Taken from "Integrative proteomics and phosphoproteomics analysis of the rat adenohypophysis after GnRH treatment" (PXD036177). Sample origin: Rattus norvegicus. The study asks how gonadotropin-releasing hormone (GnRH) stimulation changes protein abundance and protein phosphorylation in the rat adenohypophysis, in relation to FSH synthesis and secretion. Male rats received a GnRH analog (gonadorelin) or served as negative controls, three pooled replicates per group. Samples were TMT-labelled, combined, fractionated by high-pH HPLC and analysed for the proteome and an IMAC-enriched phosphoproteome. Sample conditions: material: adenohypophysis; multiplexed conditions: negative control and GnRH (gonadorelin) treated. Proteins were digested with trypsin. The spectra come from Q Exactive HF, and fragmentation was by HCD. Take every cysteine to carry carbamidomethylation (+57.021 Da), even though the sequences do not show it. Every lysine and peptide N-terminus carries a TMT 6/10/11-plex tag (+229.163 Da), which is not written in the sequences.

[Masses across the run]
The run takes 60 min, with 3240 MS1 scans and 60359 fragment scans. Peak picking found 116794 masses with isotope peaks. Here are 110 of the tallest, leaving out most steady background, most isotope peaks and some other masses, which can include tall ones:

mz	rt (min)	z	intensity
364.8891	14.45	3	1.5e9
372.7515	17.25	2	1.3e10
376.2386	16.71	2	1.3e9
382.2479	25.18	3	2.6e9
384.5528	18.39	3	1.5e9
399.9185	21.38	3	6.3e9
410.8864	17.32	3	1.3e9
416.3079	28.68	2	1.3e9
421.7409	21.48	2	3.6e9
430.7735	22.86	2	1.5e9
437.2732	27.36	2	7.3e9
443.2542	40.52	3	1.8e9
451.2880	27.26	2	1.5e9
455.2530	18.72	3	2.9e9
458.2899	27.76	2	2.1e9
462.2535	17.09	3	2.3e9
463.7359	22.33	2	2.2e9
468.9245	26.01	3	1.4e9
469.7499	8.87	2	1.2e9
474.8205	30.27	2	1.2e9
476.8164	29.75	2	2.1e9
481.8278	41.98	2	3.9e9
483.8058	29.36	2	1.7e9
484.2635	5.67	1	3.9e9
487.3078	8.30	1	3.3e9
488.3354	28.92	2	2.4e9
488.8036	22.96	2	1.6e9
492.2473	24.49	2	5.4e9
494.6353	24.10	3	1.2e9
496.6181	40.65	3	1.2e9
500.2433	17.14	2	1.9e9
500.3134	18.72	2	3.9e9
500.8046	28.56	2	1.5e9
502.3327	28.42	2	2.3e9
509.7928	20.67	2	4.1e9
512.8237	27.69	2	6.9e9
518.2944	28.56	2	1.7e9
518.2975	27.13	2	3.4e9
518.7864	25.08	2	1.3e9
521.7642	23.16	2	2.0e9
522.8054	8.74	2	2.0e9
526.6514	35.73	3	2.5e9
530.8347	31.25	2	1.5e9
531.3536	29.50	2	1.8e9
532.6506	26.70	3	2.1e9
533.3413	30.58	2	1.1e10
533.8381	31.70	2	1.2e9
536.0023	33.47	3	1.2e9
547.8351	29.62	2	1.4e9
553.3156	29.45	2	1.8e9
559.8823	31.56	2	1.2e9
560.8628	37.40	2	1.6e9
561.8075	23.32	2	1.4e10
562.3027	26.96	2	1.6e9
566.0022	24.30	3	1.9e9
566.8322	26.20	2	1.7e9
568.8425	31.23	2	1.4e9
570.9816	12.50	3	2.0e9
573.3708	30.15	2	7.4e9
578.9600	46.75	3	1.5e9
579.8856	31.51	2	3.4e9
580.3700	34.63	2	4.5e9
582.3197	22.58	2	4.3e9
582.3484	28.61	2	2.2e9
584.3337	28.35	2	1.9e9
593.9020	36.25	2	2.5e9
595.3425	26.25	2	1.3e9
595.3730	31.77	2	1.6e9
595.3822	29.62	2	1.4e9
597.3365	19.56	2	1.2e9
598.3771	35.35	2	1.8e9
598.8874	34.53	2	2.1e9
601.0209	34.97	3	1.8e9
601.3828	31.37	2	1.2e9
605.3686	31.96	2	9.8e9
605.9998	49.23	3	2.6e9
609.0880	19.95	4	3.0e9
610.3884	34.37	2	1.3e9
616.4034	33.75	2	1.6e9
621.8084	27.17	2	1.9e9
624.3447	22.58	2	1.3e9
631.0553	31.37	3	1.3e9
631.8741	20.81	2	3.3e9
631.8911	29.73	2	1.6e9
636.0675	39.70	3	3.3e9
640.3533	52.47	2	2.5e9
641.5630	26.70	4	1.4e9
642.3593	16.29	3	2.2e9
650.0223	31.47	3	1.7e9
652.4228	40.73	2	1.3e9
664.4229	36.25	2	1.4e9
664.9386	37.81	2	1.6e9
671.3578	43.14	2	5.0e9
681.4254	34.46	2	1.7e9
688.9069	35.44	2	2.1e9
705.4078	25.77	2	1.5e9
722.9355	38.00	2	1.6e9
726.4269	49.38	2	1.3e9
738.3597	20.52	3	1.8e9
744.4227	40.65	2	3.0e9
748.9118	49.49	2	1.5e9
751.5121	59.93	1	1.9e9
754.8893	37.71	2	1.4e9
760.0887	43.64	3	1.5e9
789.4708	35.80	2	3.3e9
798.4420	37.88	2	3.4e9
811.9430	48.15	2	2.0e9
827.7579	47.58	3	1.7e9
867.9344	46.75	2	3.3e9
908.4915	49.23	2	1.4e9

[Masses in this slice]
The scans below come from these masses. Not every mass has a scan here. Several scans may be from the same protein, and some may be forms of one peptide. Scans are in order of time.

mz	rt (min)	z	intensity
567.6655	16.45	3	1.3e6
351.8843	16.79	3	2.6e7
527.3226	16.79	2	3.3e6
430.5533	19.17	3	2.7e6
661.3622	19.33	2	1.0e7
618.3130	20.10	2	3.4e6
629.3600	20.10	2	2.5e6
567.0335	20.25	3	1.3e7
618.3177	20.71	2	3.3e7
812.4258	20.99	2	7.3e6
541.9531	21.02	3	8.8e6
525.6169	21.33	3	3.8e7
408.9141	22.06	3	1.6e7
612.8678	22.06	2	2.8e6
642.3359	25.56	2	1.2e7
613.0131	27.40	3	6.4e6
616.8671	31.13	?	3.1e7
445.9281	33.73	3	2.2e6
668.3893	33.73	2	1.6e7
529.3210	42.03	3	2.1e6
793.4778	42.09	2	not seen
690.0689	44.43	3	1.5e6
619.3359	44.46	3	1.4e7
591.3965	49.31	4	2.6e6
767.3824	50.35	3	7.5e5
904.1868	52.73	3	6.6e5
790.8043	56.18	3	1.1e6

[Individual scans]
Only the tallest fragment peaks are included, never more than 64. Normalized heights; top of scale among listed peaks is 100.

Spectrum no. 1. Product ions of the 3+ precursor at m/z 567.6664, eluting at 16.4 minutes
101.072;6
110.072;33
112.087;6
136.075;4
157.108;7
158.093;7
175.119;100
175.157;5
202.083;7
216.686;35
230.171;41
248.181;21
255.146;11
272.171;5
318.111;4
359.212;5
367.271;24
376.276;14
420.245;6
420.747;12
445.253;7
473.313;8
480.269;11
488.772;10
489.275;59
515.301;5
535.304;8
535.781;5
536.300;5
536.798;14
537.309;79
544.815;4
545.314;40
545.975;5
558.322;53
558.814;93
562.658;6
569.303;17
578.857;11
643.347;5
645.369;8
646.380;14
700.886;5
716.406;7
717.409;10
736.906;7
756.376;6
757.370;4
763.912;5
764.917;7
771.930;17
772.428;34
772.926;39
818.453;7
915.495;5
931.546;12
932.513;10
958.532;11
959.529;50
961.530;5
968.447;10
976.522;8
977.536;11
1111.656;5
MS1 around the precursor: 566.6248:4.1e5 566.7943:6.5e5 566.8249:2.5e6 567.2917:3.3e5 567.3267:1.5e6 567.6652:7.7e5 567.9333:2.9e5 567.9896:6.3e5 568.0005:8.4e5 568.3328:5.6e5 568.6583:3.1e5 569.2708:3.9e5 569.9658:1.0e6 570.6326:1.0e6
Ranked matches: {"EGEPNPDKK": "90%"}
Marked peaks: tag ion at 230.171, y2(2+) at 367.271, y1 at 376.276, y6(2+) at 578.857, b7 at 968.447, y4(2+) at 473.313, b5 at 756.376, b1 at 359.212

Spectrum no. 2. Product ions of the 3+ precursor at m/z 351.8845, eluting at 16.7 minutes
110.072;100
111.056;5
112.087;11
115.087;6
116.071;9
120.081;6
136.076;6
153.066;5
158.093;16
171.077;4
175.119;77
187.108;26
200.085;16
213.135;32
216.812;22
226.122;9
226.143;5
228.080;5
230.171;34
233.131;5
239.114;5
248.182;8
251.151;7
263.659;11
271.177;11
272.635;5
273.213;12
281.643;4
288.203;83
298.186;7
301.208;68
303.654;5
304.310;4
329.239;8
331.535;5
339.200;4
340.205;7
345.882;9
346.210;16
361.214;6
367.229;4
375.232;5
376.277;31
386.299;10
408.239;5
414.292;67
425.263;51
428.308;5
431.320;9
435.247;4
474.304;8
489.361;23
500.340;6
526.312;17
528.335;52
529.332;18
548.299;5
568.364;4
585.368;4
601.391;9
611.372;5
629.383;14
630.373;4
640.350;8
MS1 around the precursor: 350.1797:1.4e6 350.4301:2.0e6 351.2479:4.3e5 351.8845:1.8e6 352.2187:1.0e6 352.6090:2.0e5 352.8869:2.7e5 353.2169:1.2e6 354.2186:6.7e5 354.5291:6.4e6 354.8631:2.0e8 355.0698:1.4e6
Ranked matches: {"ALNTHLR": "99%"}
Marked peaks: imm. H at 110.072, y2 at 288.203, y1 at 175.119, b1 at 301.208, b2 at 414.292, b3 at 528.335, y3 at 425.263, tag ion at 230.171, y3(2+) at 213.135, y4 at 526.312, precursor-NH3(3+) at 346.210, y1-NH3 at 158.093, b4 at 629.383, a1 at 273.213, imm. R-NH3 at 112.087, y4(2+) at 263.659, y2-NH3 at 271.177, a2 at 386.299, a4 at 601.391, precursor-H2O(3+) at 345.882, y5 at 640.350, internal HL at 251.151, a3 at 500.340, b4-H2O at 611.372, y3-NH3 at 408.239, internal TH at 239.114

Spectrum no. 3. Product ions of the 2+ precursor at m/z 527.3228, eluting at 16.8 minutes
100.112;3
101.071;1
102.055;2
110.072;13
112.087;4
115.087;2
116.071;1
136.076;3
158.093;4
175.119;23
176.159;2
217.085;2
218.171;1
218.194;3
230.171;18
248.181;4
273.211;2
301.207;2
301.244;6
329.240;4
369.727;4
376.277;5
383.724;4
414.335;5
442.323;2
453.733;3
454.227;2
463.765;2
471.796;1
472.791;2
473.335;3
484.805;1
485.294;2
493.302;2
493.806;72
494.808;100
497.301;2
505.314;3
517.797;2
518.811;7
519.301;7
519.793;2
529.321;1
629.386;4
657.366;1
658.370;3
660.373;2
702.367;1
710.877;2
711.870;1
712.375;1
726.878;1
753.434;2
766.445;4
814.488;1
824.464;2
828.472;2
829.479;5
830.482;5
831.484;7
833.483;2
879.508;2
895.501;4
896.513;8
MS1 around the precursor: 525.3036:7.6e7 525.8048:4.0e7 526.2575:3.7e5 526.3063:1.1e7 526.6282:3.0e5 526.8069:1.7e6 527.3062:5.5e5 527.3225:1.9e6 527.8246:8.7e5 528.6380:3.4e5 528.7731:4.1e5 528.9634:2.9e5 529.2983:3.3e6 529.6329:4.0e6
The same neutral mass as scan 2, at another charge and at about the same time. The peaks in common include that scan's b1, b4 and y1.
Ranked matches: {"ALNTHLR": "65%", "ASQIHIR": "15%"}
The evidence is split between these peptides.
Marked peaks under the best match: y1 at 175.119, tag ion at 230.171, imm. H at 110.072, precursor-NH3(2+) at 518.811, b4 at 629.386, imm. R-NH3 at 112.087, b5(2+) at 383.724, y1-NH3 at 158.093, b5 at 766.445, b6 at 879.508, b1 at 301.207, y6 at 753.434, a1 at 273.211

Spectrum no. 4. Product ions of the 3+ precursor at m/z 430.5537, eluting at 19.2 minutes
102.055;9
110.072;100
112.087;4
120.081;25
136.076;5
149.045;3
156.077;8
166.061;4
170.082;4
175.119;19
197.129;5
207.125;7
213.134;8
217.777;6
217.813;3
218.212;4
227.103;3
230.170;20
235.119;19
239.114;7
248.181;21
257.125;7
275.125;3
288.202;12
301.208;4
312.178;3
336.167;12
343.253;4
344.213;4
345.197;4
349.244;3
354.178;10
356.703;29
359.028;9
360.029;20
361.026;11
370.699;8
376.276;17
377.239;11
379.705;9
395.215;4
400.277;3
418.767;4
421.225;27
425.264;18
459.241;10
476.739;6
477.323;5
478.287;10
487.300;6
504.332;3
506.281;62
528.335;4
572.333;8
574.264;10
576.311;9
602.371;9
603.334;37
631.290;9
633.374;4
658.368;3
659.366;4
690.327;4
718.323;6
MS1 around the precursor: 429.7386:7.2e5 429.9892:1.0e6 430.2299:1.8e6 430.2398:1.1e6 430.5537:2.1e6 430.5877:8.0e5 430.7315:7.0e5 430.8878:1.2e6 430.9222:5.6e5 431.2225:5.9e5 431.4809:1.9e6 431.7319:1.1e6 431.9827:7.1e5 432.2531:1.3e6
Ranked matches: {"NDDGSFHIR": "99%"}
Marked peaks: imm. H at 110.072, imm. F at 120.081, tag ion at 230.170, y1 at 175.119, y3 at 425.264, y2 at 288.202, b2 at 459.241, b3 at 574.264, b4 at 631.290, y3(2+) at 213.134, y4 at 572.333, b5 at 718.323, a5 at 690.327, y5 at 659.366, b1 at 344.213, imm. R-NH3 at 112.087

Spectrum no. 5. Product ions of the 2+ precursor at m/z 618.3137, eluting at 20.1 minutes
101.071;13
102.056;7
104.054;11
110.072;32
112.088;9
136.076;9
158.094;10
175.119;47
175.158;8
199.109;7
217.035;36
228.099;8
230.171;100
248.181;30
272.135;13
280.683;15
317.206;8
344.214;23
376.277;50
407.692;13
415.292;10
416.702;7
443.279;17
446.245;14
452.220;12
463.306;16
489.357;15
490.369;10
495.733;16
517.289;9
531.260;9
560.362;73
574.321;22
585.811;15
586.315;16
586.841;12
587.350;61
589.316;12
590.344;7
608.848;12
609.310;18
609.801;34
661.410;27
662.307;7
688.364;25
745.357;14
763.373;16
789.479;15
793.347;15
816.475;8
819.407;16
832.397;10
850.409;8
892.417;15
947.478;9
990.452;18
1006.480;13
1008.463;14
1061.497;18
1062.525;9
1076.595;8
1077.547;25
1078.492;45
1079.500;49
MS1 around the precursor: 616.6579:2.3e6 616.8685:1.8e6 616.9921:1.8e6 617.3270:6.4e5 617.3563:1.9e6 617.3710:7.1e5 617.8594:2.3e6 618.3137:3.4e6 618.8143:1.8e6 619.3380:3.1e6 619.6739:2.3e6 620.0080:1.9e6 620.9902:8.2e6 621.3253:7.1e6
Ranked matches: {"NVMNMQNR": "99%"}
Marked peaks: tag ion at 230.171, y1 at 175.119, precursor-NH3(2+) at 609.801, b4 at 688.364, b1 at 344.214, b3 at 574.321, precursor-H2O(2+) at 609.310, b7 at 1061.497, b2 at 443.279, b5 at 819.407, y7 at 892.417, y6 at 793.347, imm. Q at 101.071, y2-NH3 at 272.135, imm. M at 104.054, a2 at 415.292, y1-NH3 at 158.094, imm. R-NH3 at 112.088, b6 at 947.478, y5 at 662.307

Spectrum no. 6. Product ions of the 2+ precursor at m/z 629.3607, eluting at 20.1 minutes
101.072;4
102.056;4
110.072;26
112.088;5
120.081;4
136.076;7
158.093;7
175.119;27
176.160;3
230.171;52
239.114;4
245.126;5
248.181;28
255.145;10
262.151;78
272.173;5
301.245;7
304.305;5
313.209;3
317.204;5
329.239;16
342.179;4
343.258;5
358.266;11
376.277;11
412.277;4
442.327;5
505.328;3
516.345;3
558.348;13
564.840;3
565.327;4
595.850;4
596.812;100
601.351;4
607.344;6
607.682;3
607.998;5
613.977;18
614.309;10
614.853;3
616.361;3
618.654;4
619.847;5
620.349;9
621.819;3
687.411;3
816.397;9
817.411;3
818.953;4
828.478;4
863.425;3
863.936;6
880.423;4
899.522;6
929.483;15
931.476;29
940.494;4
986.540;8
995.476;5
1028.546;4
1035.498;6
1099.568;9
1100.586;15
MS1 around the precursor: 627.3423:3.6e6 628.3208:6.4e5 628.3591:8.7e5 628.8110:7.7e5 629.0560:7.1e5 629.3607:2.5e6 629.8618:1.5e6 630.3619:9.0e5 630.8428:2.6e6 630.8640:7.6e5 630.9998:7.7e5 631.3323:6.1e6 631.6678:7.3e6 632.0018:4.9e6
Ranked matches: {"VLGGNSAASPR": "99%"}
Marked peaks: tag ion at 230.171, y1 at 175.119, b1 at 329.239, y10 at 929.483, y2-NH3 at 255.145, y9 at 816.397, precursor-H2O(2+) at 620.349, b9 at 986.540, a1 at 301.245, y1-NH3 at 158.093, b8 at 899.522, imm. R-NH3 at 112.088, b2 at 442.327, y2 at 272.173, y3-NH3 at 342.179, b7 at 828.478

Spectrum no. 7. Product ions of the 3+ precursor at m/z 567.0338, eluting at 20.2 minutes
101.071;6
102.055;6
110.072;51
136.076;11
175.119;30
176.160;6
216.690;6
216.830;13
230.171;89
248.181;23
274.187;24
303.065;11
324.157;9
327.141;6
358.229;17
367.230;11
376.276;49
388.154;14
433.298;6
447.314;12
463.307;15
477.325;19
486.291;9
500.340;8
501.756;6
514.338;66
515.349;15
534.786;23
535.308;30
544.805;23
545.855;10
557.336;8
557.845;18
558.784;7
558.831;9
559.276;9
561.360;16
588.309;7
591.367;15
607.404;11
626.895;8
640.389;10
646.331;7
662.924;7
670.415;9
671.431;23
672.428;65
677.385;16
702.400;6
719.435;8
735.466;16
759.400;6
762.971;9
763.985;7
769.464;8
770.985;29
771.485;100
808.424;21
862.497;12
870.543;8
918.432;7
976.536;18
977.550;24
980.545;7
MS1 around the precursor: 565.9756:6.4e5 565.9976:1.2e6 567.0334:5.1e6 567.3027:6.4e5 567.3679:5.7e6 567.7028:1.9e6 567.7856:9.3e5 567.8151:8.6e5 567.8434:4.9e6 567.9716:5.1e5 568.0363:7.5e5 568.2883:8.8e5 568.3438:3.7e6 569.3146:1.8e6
Ranked matches: {"QQALKPQAK": "99%"}
Marked peaks: tag ion at 230.171, b5(2+) at 514.338, y4 at 672.428, y1 at 376.276, y8(2+) at 671.431, b1 at 358.229, precursor-NH3(3+) at 561.360, y5(2+) at 515.349, y2 at 447.314, y7(2+) at 607.404, b2 at 486.291, b4 at 670.415, b7(2+) at 626.895, y8-NH3(2+) at 662.924, imm. Q at 101.071

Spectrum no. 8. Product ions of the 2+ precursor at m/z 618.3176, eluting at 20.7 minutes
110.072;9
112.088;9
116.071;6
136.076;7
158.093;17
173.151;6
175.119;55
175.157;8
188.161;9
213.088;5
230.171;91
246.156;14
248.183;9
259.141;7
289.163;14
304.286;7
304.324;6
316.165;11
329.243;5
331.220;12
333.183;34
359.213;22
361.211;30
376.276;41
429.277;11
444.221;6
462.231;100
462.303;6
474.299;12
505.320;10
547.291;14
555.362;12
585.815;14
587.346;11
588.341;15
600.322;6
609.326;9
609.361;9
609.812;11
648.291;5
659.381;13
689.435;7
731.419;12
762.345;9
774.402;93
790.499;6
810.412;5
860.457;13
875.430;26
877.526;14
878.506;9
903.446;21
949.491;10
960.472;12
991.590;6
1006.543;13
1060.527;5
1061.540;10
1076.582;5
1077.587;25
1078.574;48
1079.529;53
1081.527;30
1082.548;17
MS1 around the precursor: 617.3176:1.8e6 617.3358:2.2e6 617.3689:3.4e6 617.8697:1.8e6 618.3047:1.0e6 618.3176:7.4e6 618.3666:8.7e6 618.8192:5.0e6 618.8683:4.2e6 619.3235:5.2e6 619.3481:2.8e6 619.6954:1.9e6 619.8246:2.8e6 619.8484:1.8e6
Ranked matches: {"MLNADEGTR": "99%"}
Marked peaks: y4 at 462.231, b5 at 774.402, tag ion at 230.171, y1 at 175.119, y3 at 333.183, b1 at 361.211, y8 at 875.430, b6 at 903.446, y1-NH3 at 158.093, b3 at 588.341, b4 at 659.381, b7 at 960.472, b2 at 474.299, y3-NH3 at 316.165, precursor-NH3(2+) at 609.812, imm. R-NH3 at 112.088, y7 at 762.345, y2-NH3 at 259.141, y4-H2O at 444.221, y6 at 648.291

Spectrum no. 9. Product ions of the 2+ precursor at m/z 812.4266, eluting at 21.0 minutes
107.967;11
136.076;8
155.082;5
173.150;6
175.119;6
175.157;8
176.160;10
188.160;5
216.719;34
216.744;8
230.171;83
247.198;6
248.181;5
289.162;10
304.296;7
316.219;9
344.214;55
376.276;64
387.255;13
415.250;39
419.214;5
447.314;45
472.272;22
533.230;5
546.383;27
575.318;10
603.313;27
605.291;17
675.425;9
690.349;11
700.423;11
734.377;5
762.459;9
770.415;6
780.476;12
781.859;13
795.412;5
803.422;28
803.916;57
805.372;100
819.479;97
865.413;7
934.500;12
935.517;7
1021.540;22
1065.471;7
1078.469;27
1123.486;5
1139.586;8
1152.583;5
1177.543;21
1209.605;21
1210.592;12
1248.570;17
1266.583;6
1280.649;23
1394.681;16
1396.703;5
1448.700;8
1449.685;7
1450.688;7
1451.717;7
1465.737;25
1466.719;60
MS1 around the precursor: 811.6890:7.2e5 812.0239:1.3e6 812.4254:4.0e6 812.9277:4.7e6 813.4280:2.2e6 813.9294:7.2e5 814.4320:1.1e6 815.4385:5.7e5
Ranked matches: {"NAGMSDGSEVAK": "99%"}
Marked peaks: b6 at 805.372, y6 at 819.479, tag ion at 230.171, y1 at 376.276, precursor-NH3(2+) at 803.916, b1 at 344.214, y2 at 447.314, b2 at 415.250, precursor-H2O(2+) at 803.422, b9 at 1078.469, y3 at 546.383, b4 at 603.313, y11 at 1280.649, y8 at 1021.540, b3 at 472.272, b10 at 1177.543, y10 at 1209.605, b11 at 1248.570, a2 at 387.255, y7 at 934.500, b5 at 690.349, a4 at 575.318, a1 at 316.219, y5 at 762.459, y4 at 675.425, y9 at 1152.583

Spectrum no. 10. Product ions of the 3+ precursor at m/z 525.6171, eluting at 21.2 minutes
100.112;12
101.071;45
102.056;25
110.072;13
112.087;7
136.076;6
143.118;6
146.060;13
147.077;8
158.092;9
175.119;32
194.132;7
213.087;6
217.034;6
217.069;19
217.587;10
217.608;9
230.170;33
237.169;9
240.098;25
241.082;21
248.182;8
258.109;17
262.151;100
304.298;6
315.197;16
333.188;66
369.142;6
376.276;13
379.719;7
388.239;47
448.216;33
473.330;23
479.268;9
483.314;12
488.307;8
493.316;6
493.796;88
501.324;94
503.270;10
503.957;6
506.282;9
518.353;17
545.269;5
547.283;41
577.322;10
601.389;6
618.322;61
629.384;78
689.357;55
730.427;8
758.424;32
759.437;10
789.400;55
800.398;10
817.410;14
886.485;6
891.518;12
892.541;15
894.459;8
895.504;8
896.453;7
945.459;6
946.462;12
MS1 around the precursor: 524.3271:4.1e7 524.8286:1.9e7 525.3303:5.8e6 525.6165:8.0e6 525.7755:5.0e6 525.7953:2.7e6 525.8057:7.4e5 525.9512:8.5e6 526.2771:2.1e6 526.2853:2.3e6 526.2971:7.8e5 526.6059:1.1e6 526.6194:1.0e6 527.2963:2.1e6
Ranked matches: {"ASIQEQAAVDGTR": "99%"}
Marked peaks: b3 at 501.324, b4 at 629.384, y3 at 333.188, y6 at 618.322, y7 at 689.357, b2 at 388.239, imm. Q at 101.071, y5 at 547.283, y4 at 448.216, tag ion at 230.170, b5 at 758.424, y1 at 175.119, imm. E at 102.056, internal QE-H2O at 240.098, a3 at 473.330, internal QE at 258.109, y8 at 817.410, y9 at 946.462, b3-H2O at 483.314, y8-NH3 at 800.398, y1-NH3 at 158.092, a5 at 730.427, imm. R-NH3 at 112.087, b6 at 886.485, a4 at 601.389

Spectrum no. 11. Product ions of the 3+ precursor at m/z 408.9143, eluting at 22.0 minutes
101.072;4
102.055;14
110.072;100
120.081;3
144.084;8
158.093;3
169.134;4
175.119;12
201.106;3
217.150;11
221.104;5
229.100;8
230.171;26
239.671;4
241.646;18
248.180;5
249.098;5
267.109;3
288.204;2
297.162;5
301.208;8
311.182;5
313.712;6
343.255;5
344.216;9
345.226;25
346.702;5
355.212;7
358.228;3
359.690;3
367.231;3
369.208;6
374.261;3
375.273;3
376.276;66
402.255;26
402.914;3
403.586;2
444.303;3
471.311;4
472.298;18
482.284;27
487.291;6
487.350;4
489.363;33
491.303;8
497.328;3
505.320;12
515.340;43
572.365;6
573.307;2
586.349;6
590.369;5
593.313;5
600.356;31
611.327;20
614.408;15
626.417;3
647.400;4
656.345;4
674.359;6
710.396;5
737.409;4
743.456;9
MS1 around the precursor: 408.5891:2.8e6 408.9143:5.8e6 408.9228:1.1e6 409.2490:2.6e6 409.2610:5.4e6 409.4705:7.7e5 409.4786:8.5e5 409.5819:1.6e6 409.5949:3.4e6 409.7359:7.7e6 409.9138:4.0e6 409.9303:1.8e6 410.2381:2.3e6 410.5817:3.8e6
Ranked matches: {"ATLVEHGIR": "99%"}
Marked peaks: imm. H at 110.072, b3 at 515.340, y4 at 482.284, b2 at 402.255, tag ion at 230.171, y3 at 345.226, y5 at 611.327, y4(2+) at 241.646, b4 at 614.408, imm. E at 102.055, y1 at 175.119, b5 at 743.456, b1 at 301.208, internal EH-H2O at 249.098, y5-H2O(2+) at 297.162, y5-H2O at 593.313, y6 at 710.396, a3 at 487.350, internal EH at 267.109, y1-NH3 at 158.093, b3-H2O at 497.328, precursor-H2O(3+) at 402.914, a2 at 374.261, y2 at 288.204

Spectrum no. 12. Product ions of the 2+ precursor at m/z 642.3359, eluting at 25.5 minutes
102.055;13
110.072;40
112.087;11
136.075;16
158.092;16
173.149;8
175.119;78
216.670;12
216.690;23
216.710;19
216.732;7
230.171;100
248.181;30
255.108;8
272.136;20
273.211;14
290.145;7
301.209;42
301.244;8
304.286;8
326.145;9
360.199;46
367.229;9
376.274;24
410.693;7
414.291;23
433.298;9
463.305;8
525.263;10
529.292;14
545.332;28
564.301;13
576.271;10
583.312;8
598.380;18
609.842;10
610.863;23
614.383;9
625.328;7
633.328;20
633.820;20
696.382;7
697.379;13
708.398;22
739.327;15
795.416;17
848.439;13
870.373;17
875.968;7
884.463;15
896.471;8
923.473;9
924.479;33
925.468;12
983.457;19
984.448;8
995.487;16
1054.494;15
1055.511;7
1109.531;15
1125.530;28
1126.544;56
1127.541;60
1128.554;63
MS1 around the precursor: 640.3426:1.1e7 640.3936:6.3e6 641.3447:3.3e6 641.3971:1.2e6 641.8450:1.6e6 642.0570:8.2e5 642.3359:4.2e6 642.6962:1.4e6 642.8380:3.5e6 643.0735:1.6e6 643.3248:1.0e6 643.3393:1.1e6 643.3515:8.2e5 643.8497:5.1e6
Ranked matches: {"ALMYSEANR": "99%"}
Marked peaks: tag ion at 230.171, y1 at 175.119, y3 at 360.199, b1 at 301.209, b6 at 924.479, b3 at 545.332, b2 at 414.291, b4 at 708.398, y2-NH3 at 272.136, precursor-H2O(2+) at 633.328, precursor-NH3(2+) at 633.820, y8 at 983.457, y7 at 870.373, b5 at 795.416, b7 at 995.487, imm. Y at 136.075, y1-NH3 at 158.092, b8 at 1109.531, y6 at 739.327, a1 at 273.211, imm. E at 102.055, imm. R-NH3 at 112.087, y5 at 576.271, a6 at 896.471

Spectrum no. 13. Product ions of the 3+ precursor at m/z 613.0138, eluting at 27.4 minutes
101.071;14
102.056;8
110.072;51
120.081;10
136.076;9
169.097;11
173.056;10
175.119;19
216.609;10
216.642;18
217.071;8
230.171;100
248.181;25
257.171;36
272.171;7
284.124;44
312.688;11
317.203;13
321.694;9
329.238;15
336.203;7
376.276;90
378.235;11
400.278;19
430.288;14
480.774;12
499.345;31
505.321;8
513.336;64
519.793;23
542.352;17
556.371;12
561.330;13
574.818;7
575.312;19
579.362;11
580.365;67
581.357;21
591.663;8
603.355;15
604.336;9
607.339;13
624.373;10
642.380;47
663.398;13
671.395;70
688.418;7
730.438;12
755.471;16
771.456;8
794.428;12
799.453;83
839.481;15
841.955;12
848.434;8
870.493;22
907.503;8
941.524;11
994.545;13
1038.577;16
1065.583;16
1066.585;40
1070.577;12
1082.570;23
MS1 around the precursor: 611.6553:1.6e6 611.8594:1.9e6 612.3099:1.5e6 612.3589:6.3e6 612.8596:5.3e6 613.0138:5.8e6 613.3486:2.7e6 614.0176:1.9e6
Ranked matches: {"VAVGDQPADIEHK": "99%"}
Marked peaks: tag ion at 230.171, y1 at 376.276, b6 at 799.453, b5 at 671.395, y2 at 513.336, imm. H at 110.072, y3 at 642.380, internal PAD at 284.124, y2(2+) at 257.171, b3 at 499.345, y7(2+) at 519.793, b9 at 1082.570, y5 at 870.493, b2 at 400.278, y8-NH3(2+) at 575.312, y7 at 1038.577, y4 at 755.471, b1 at 329.238, imm. Q at 101.071, precursor-NH3(3+) at 607.339, b4 at 556.371, y4(2+) at 378.235, y3-H2O(2+) at 312.688, y6 at 941.524, internal PA at 169.097, y3-H2O at 624.373, internal GD at 173.056, y3(2+) at 321.694, imm. E at 102.056, a6 at 771.456, y8-H2O(2+) at 574.818

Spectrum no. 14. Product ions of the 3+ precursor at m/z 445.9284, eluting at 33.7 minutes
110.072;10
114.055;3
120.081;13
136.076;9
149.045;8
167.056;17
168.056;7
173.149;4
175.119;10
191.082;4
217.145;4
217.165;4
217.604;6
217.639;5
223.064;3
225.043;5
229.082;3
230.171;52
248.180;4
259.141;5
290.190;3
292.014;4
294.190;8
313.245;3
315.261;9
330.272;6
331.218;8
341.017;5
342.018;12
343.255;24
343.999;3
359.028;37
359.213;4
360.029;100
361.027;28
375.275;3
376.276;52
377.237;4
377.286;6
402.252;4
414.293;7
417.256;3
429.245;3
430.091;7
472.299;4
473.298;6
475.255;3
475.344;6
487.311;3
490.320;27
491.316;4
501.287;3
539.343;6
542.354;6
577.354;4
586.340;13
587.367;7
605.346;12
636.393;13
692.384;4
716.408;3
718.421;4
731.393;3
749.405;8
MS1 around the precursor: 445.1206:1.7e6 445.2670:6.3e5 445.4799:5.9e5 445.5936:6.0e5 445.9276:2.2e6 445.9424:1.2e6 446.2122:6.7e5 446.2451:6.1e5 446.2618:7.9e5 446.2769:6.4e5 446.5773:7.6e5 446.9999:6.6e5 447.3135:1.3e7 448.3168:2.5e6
Ranked matches: {"FLDSGPNK": "95%"}
Marked peaks: tag ion at 230.171, y1 at 376.276, b2 at 490.320, imm. F at 120.081, b3 at 605.346, b5 at 749.405, y3(2+) at 294.190, y3 at 587.367, y2-NH3 at 473.298, b1 at 377.237, b4 at 692.384, a3 at 577.354, b5-H2O at 731.393

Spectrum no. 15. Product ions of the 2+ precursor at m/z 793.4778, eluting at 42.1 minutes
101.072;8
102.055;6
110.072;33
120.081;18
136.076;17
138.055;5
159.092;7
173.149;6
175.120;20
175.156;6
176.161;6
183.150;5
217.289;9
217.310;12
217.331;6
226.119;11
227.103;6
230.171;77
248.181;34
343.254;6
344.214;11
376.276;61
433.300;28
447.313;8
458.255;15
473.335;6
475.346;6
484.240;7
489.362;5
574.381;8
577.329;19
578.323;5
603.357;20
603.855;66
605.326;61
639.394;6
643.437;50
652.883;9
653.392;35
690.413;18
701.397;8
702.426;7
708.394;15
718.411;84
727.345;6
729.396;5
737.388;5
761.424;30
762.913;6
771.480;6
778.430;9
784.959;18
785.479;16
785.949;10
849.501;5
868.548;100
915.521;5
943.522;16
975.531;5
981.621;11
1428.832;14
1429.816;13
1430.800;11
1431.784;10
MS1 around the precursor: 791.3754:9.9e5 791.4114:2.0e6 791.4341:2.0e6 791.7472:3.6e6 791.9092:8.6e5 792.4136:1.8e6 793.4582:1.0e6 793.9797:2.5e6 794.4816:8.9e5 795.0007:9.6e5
Ranked matches: {"NNFIPQPIGK": "99%"}
Marked peaks: y6 at 868.548, b4 at 718.411, tag ion at 230.171, b3 at 605.326, y1 at 376.276, y4 at 643.437, y2 at 433.300, a3 at 577.329, precursor-NH3(2+) at 784.959, a4 at 690.413, imm. F at 120.081, b6 at 943.522, b2 at 458.255, internal PQ at 226.119, y7 at 981.621, b1 at 344.214, imm. Q at 101.072

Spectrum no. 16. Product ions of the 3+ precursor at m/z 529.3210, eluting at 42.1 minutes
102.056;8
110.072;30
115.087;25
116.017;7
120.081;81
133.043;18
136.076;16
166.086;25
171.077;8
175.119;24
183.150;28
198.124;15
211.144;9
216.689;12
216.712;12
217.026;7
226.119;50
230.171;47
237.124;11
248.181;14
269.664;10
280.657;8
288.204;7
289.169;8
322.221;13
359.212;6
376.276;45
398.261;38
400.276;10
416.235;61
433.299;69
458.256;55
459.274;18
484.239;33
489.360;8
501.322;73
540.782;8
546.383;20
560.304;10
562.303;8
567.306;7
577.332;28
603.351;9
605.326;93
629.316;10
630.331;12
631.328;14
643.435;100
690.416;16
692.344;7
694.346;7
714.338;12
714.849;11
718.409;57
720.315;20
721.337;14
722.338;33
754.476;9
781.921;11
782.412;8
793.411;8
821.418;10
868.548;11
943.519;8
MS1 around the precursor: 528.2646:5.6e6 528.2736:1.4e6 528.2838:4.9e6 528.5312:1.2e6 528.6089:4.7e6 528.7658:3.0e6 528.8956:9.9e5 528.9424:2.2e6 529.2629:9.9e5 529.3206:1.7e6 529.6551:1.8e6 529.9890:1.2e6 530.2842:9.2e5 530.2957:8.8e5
Same neutral mass as scan 15, at another charge and at about the same time. Recurring here: scan 15's b2, b3, b4, b6, y1, y2, y4 and y6.
Ranked matches: {"NNFIPQPIGK": "99%"}
Marked peaks: y4 at 643.435, b3 at 605.326, imm. F at 120.081, y2 at 433.299, b4 at 718.409, b2 at 458.256, internal PQ at 226.119, tag ion at 230.171, y1 at 376.276, a3 at 577.332, internal IP-CO at 183.150, y3 at 546.383, a4 at 690.416, internal PQ-CO at 198.124, y4(2+) at 322.221, y6 at 868.548, internal IP at 211.144, b6 at 943.519

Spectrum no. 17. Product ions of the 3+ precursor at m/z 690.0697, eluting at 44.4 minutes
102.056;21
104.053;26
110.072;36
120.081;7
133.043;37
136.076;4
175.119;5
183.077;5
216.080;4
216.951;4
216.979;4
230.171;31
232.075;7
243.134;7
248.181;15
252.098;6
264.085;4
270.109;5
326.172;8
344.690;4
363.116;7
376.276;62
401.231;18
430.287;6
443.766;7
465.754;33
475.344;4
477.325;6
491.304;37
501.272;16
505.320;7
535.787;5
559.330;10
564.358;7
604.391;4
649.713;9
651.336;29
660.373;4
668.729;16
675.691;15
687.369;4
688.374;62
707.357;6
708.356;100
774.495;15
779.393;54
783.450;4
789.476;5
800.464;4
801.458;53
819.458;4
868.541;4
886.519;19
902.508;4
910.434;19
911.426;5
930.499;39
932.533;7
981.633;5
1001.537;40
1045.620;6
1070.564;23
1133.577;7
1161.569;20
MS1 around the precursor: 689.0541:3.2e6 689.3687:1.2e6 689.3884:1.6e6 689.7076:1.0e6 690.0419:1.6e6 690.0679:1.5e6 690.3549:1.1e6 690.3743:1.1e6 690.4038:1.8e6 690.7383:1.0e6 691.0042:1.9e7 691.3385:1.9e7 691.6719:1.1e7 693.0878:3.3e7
Ranked matches: {"LSM(+15.99)LEIIHPGQVEK": "99%"}
Marked peaks: y1 at 376.276, imm. H at 110.072, tag ion at 230.171, imm. M at 104.053, imm. E at 102.056, y6 at 886.519, y2 at 505.320, y6(2+) at 443.766, b6 at 932.533, b2 at 430.287, b7 at 1045.620, y5 at 789.476, b5 at 819.458, y3 at 604.391, b6-CH4SO at 868.541
Likely interfering peptide: TVEEIEACMAGCDK, 3+, precursor 691.00. Ions: y2 at 491.304, b3 at 559.330, y3 at 651.336, b4 at 688.374, y4 at 708.356, y5 at 779.393, b5 at 801.458, y6 at 910.434, b6 at 930.499, b7 at 1001.537, b8 at 1161.569

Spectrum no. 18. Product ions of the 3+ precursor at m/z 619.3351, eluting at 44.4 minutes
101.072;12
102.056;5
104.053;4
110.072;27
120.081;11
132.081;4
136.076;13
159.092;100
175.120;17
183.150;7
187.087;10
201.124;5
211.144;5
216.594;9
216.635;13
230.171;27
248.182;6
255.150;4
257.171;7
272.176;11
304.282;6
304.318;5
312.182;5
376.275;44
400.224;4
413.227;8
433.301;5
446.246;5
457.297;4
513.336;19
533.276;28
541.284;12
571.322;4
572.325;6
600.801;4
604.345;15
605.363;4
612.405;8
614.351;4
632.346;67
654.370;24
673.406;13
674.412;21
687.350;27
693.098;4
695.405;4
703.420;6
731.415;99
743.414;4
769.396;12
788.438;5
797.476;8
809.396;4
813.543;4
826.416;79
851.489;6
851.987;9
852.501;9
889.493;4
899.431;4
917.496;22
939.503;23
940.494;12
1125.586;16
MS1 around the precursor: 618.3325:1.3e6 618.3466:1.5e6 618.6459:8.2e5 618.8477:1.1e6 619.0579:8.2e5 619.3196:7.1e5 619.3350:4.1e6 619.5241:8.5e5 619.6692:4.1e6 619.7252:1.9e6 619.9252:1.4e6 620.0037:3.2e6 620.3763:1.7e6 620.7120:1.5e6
Ranked matches: {"TDSVVWLGDLQTHR": "99%"}
Marked peaks: imm. W at 159.092, b5 at 731.415, y7 at 826.416, b4 at 632.346, b3 at 533.276, imm. H at 110.072, tag ion at 230.171, y5 at 654.370, y8 at 939.503, b6 at 917.496, y1 at 175.120, y9 at 1125.586, imm. Q at 101.072, y4 at 541.284, y6 at 769.396, y3 at 413.227, a5 at 703.420, b2 at 446.246, y2 at 312.182, y7-NH3 at 809.396

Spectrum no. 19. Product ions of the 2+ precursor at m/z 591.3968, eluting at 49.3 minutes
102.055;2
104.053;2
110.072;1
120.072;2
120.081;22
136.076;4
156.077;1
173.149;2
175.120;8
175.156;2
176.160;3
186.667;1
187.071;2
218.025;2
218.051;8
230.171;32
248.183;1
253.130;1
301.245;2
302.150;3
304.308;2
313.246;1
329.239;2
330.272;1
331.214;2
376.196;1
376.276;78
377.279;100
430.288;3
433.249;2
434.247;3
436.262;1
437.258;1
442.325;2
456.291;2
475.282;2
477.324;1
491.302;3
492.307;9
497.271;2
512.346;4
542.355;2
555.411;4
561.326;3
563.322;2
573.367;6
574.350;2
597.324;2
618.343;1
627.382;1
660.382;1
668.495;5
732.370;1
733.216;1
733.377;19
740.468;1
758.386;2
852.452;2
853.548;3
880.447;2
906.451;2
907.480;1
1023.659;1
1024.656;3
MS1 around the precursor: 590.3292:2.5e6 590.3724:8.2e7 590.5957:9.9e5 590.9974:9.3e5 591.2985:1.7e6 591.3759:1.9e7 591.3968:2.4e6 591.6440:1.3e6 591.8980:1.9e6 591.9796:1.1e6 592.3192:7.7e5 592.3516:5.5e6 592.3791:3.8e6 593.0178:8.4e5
Ranked matches: {"VLLLPLER": "70%"}
Marked peaks: tag ion at 230.171, y1 at 175.120, b4 at 668.495, b3 at 555.411, y7 at 853.548, imm. E at 102.055, b1 at 329.239, b2 at 442.325, y4-NH3 at 497.271, a1 at 301.245, y6 at 740.468, y5 at 627.382

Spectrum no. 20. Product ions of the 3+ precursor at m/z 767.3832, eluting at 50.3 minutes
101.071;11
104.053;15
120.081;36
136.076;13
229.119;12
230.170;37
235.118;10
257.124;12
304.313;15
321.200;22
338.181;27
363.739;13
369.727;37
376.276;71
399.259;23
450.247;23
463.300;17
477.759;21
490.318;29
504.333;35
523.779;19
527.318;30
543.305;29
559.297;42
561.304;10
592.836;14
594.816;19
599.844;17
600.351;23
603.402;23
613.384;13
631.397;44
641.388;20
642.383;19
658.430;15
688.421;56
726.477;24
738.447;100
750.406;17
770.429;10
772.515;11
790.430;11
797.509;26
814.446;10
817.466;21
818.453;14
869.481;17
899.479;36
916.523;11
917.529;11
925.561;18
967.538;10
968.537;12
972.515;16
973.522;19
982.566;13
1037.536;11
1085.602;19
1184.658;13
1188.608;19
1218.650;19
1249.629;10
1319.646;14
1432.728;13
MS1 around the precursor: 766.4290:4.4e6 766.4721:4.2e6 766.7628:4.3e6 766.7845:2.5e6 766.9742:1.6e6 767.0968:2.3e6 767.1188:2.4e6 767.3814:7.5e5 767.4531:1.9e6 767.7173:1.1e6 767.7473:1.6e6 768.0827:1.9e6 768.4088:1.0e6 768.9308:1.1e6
Ranked matches: {"FIGENM(+15.99)NPDGMVALLDYR": "35%"}
Marked peaks: tag ion at 230.170, imm. F at 120.081, b2 at 490.318, y2 at 338.181, y6 at 750.406, imm. M at 104.053, imm. Y at 136.076, b5 at 790.430, y9 at 1037.536, y11 at 1249.629

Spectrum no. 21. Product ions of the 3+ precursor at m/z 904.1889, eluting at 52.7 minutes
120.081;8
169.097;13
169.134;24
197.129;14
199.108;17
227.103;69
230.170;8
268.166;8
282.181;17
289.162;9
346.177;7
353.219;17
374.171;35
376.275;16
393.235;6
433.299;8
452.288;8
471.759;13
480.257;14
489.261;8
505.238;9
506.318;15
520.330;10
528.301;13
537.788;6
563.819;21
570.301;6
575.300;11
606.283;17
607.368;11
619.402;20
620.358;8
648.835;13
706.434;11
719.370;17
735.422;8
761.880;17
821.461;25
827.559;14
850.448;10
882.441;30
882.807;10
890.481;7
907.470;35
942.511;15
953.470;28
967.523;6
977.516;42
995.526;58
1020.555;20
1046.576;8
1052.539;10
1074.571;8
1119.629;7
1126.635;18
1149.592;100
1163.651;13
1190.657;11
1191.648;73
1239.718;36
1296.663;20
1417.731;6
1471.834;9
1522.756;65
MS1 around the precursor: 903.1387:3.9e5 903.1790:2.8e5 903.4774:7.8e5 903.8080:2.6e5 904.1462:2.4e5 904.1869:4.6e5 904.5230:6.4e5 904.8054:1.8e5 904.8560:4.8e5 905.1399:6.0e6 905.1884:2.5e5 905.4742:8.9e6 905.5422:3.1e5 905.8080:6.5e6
Ranked matches: {"ALGVEQDLALPAIAVIGDQSSGK": "99%"}
Marked peaks: b10 at 1239.718, y7 at 907.470, y8 at 1020.555, b9 at 1126.635, y1 at 376.275, b7 at 942.511, y4 at 607.368, y10 at 1190.657, y3 at 520.330, y6 at 850.448, y13 at 1471.834, tag ion at 230.170, y2 at 433.299, y5 at 735.422, y9 at 1119.629
Likely interfering peptide: YILSDSSPVPEFPVAYLTSENR, 3+, precursor 905.14. Ions: y2 at 289.162, y4 at 505.238, b2 at 506.318, y5 at 606.283, b3 at 619.402, b4 at 706.434, y6 at 719.370, b5 at 821.461, y8 at 953.470, b7 at 995.526, y9 at 1052.539, y10 at 1149.592, b9 at 1191.648, y11 at 1296.663, y13 at 1522.756

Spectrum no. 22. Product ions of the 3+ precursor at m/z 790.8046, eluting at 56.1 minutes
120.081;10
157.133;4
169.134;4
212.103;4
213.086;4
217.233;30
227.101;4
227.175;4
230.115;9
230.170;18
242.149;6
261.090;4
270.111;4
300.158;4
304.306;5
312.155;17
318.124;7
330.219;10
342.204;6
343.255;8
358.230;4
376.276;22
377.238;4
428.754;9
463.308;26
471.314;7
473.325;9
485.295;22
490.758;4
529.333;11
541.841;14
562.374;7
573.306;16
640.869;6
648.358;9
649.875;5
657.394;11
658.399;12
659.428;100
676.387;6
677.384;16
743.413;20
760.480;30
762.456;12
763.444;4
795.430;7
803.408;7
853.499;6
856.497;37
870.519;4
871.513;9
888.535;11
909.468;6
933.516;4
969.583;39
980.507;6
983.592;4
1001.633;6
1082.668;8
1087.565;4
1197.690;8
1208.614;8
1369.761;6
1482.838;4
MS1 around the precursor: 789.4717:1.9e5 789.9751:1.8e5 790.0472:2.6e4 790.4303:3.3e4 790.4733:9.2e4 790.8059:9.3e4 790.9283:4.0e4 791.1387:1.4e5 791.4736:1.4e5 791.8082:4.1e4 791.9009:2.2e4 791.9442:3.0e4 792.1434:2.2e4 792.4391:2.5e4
Ranked matches: {"DLN(+0.98)GILLLDTALQTPVSK": "95%"}
Marked peaks: y4 at 659.428, b7 at 969.583, b6 at 856.497, y5 at 760.480, y2 at 463.308, y1 at 376.276, b5 at 743.413, tag ion at 230.170, b3 at 573.306, y6 at 888.535, y4(2+) at 330.219, y6-NH3 at 871.513, internal QT at 230.115, b9 at 1197.690, b8 at 1082.668, y3 at 562.374, internal LQ at 242.149, b11 at 1369.761, internal LLD at 342.204, y6-H2O at 870.519, internal QT-H2O at 212.103, internal IL at 227.175

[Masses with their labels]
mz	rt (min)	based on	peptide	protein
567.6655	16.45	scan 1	EGEPNPDKK	Ubr5
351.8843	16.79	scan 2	ALNTHLR	Ldhd
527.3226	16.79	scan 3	ALNTHLR (uncertain)	Ldhd, if the peptide is right
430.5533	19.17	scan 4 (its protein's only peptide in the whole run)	NDDGSFHIR	Bltp3b (rests on one peptide)
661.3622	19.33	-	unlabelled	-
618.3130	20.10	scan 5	NVMNMQNR	Ubr5
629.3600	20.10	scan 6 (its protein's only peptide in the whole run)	VLGGNSAASPR	Tab2 (rests on one peptide)
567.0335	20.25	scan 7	QQALKPQAK	Golm1
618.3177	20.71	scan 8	MLNADEGTR	Cd1d
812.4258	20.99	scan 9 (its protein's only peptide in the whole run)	NAGMSDGSEVAK	Hint2 (rests on one peptide)
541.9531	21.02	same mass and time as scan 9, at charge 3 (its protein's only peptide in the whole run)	NAGMSDGSEVAK	Hint2 (rests on one peptide)
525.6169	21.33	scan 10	ASIQEQAAVDGTR	Golm1
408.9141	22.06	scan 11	ATLVEHGIR	Acaca
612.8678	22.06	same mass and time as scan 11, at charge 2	ATLVEHGIR	Acaca
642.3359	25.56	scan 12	ALMYSEANR	Birc6
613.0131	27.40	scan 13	VAVGDQPADIEHK	Mx1
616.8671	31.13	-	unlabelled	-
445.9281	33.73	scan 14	FLDSGPNK	Birc6
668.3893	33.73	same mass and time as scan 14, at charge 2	FLDSGPNK	Birc6
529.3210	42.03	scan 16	NNFIPQPIGK	Ubr5
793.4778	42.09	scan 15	NNFIPQPIGK	Ubr5
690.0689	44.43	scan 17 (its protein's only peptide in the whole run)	LSM(+15.99)LEIIHPGQVEK	Iqcb1 (rests on one peptide)
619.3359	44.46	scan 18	TDSVVWLGDLQTHR	Cd1d
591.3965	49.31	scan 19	VLLLPLER (uncertain)	Ubr5, if the peptide is right
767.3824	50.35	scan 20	FIGENM(+15.99)NPDGMVALLDYR (only a guess)	Tpt1, if the peptide is right
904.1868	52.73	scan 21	ALGVEQDLALPAIAVIGDQSSGK	Mx1 (or a close relative)
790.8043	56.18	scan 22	DLN(+0.98)GILLLDTALQTPVSK	Birc6

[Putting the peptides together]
- Scans 1, 5, 15 and 16: 3 peptides of E3 ubiquitin-protein ligase UBR5 (Ubr5, Q62671). These scans cover residues 328-336, 1439-1448 and 2100-2107 of its 2788 residues. Scan 19 may belong here too.
- Scans 7 and 10: 2 peptides of Golgi membrane protein 1 (Golm1, A0ABK0M4C4). These scans cover residues 269-277 and 338-350 of its 559 residues.
- Scans 8 and 18: 2 peptides of Antigen-presenting glycoprotein CD1d (Cd1d, Q63493). These scans cover residues 43-56 and 166-174 of its 336 residues.
- Scans 12, 14 and 22: 3 peptides of Dual E2 ubiquitin-conjugating enzyme/E3 ubiquitin-protein ligase BIRC6 (Birc6, A0A0G2JZ53). These scans cover residues 199-216, 341-349 and 3222-3229 of its 4949 residues.
- Scans 13 and 21: 2 peptides of Interferon-induced GTP-binding protein Mx1 (Mx1, P18588). These scans cover residues 52-74 and 176-188 of its 652 residues. 1 of the peptides could also come from a close relative.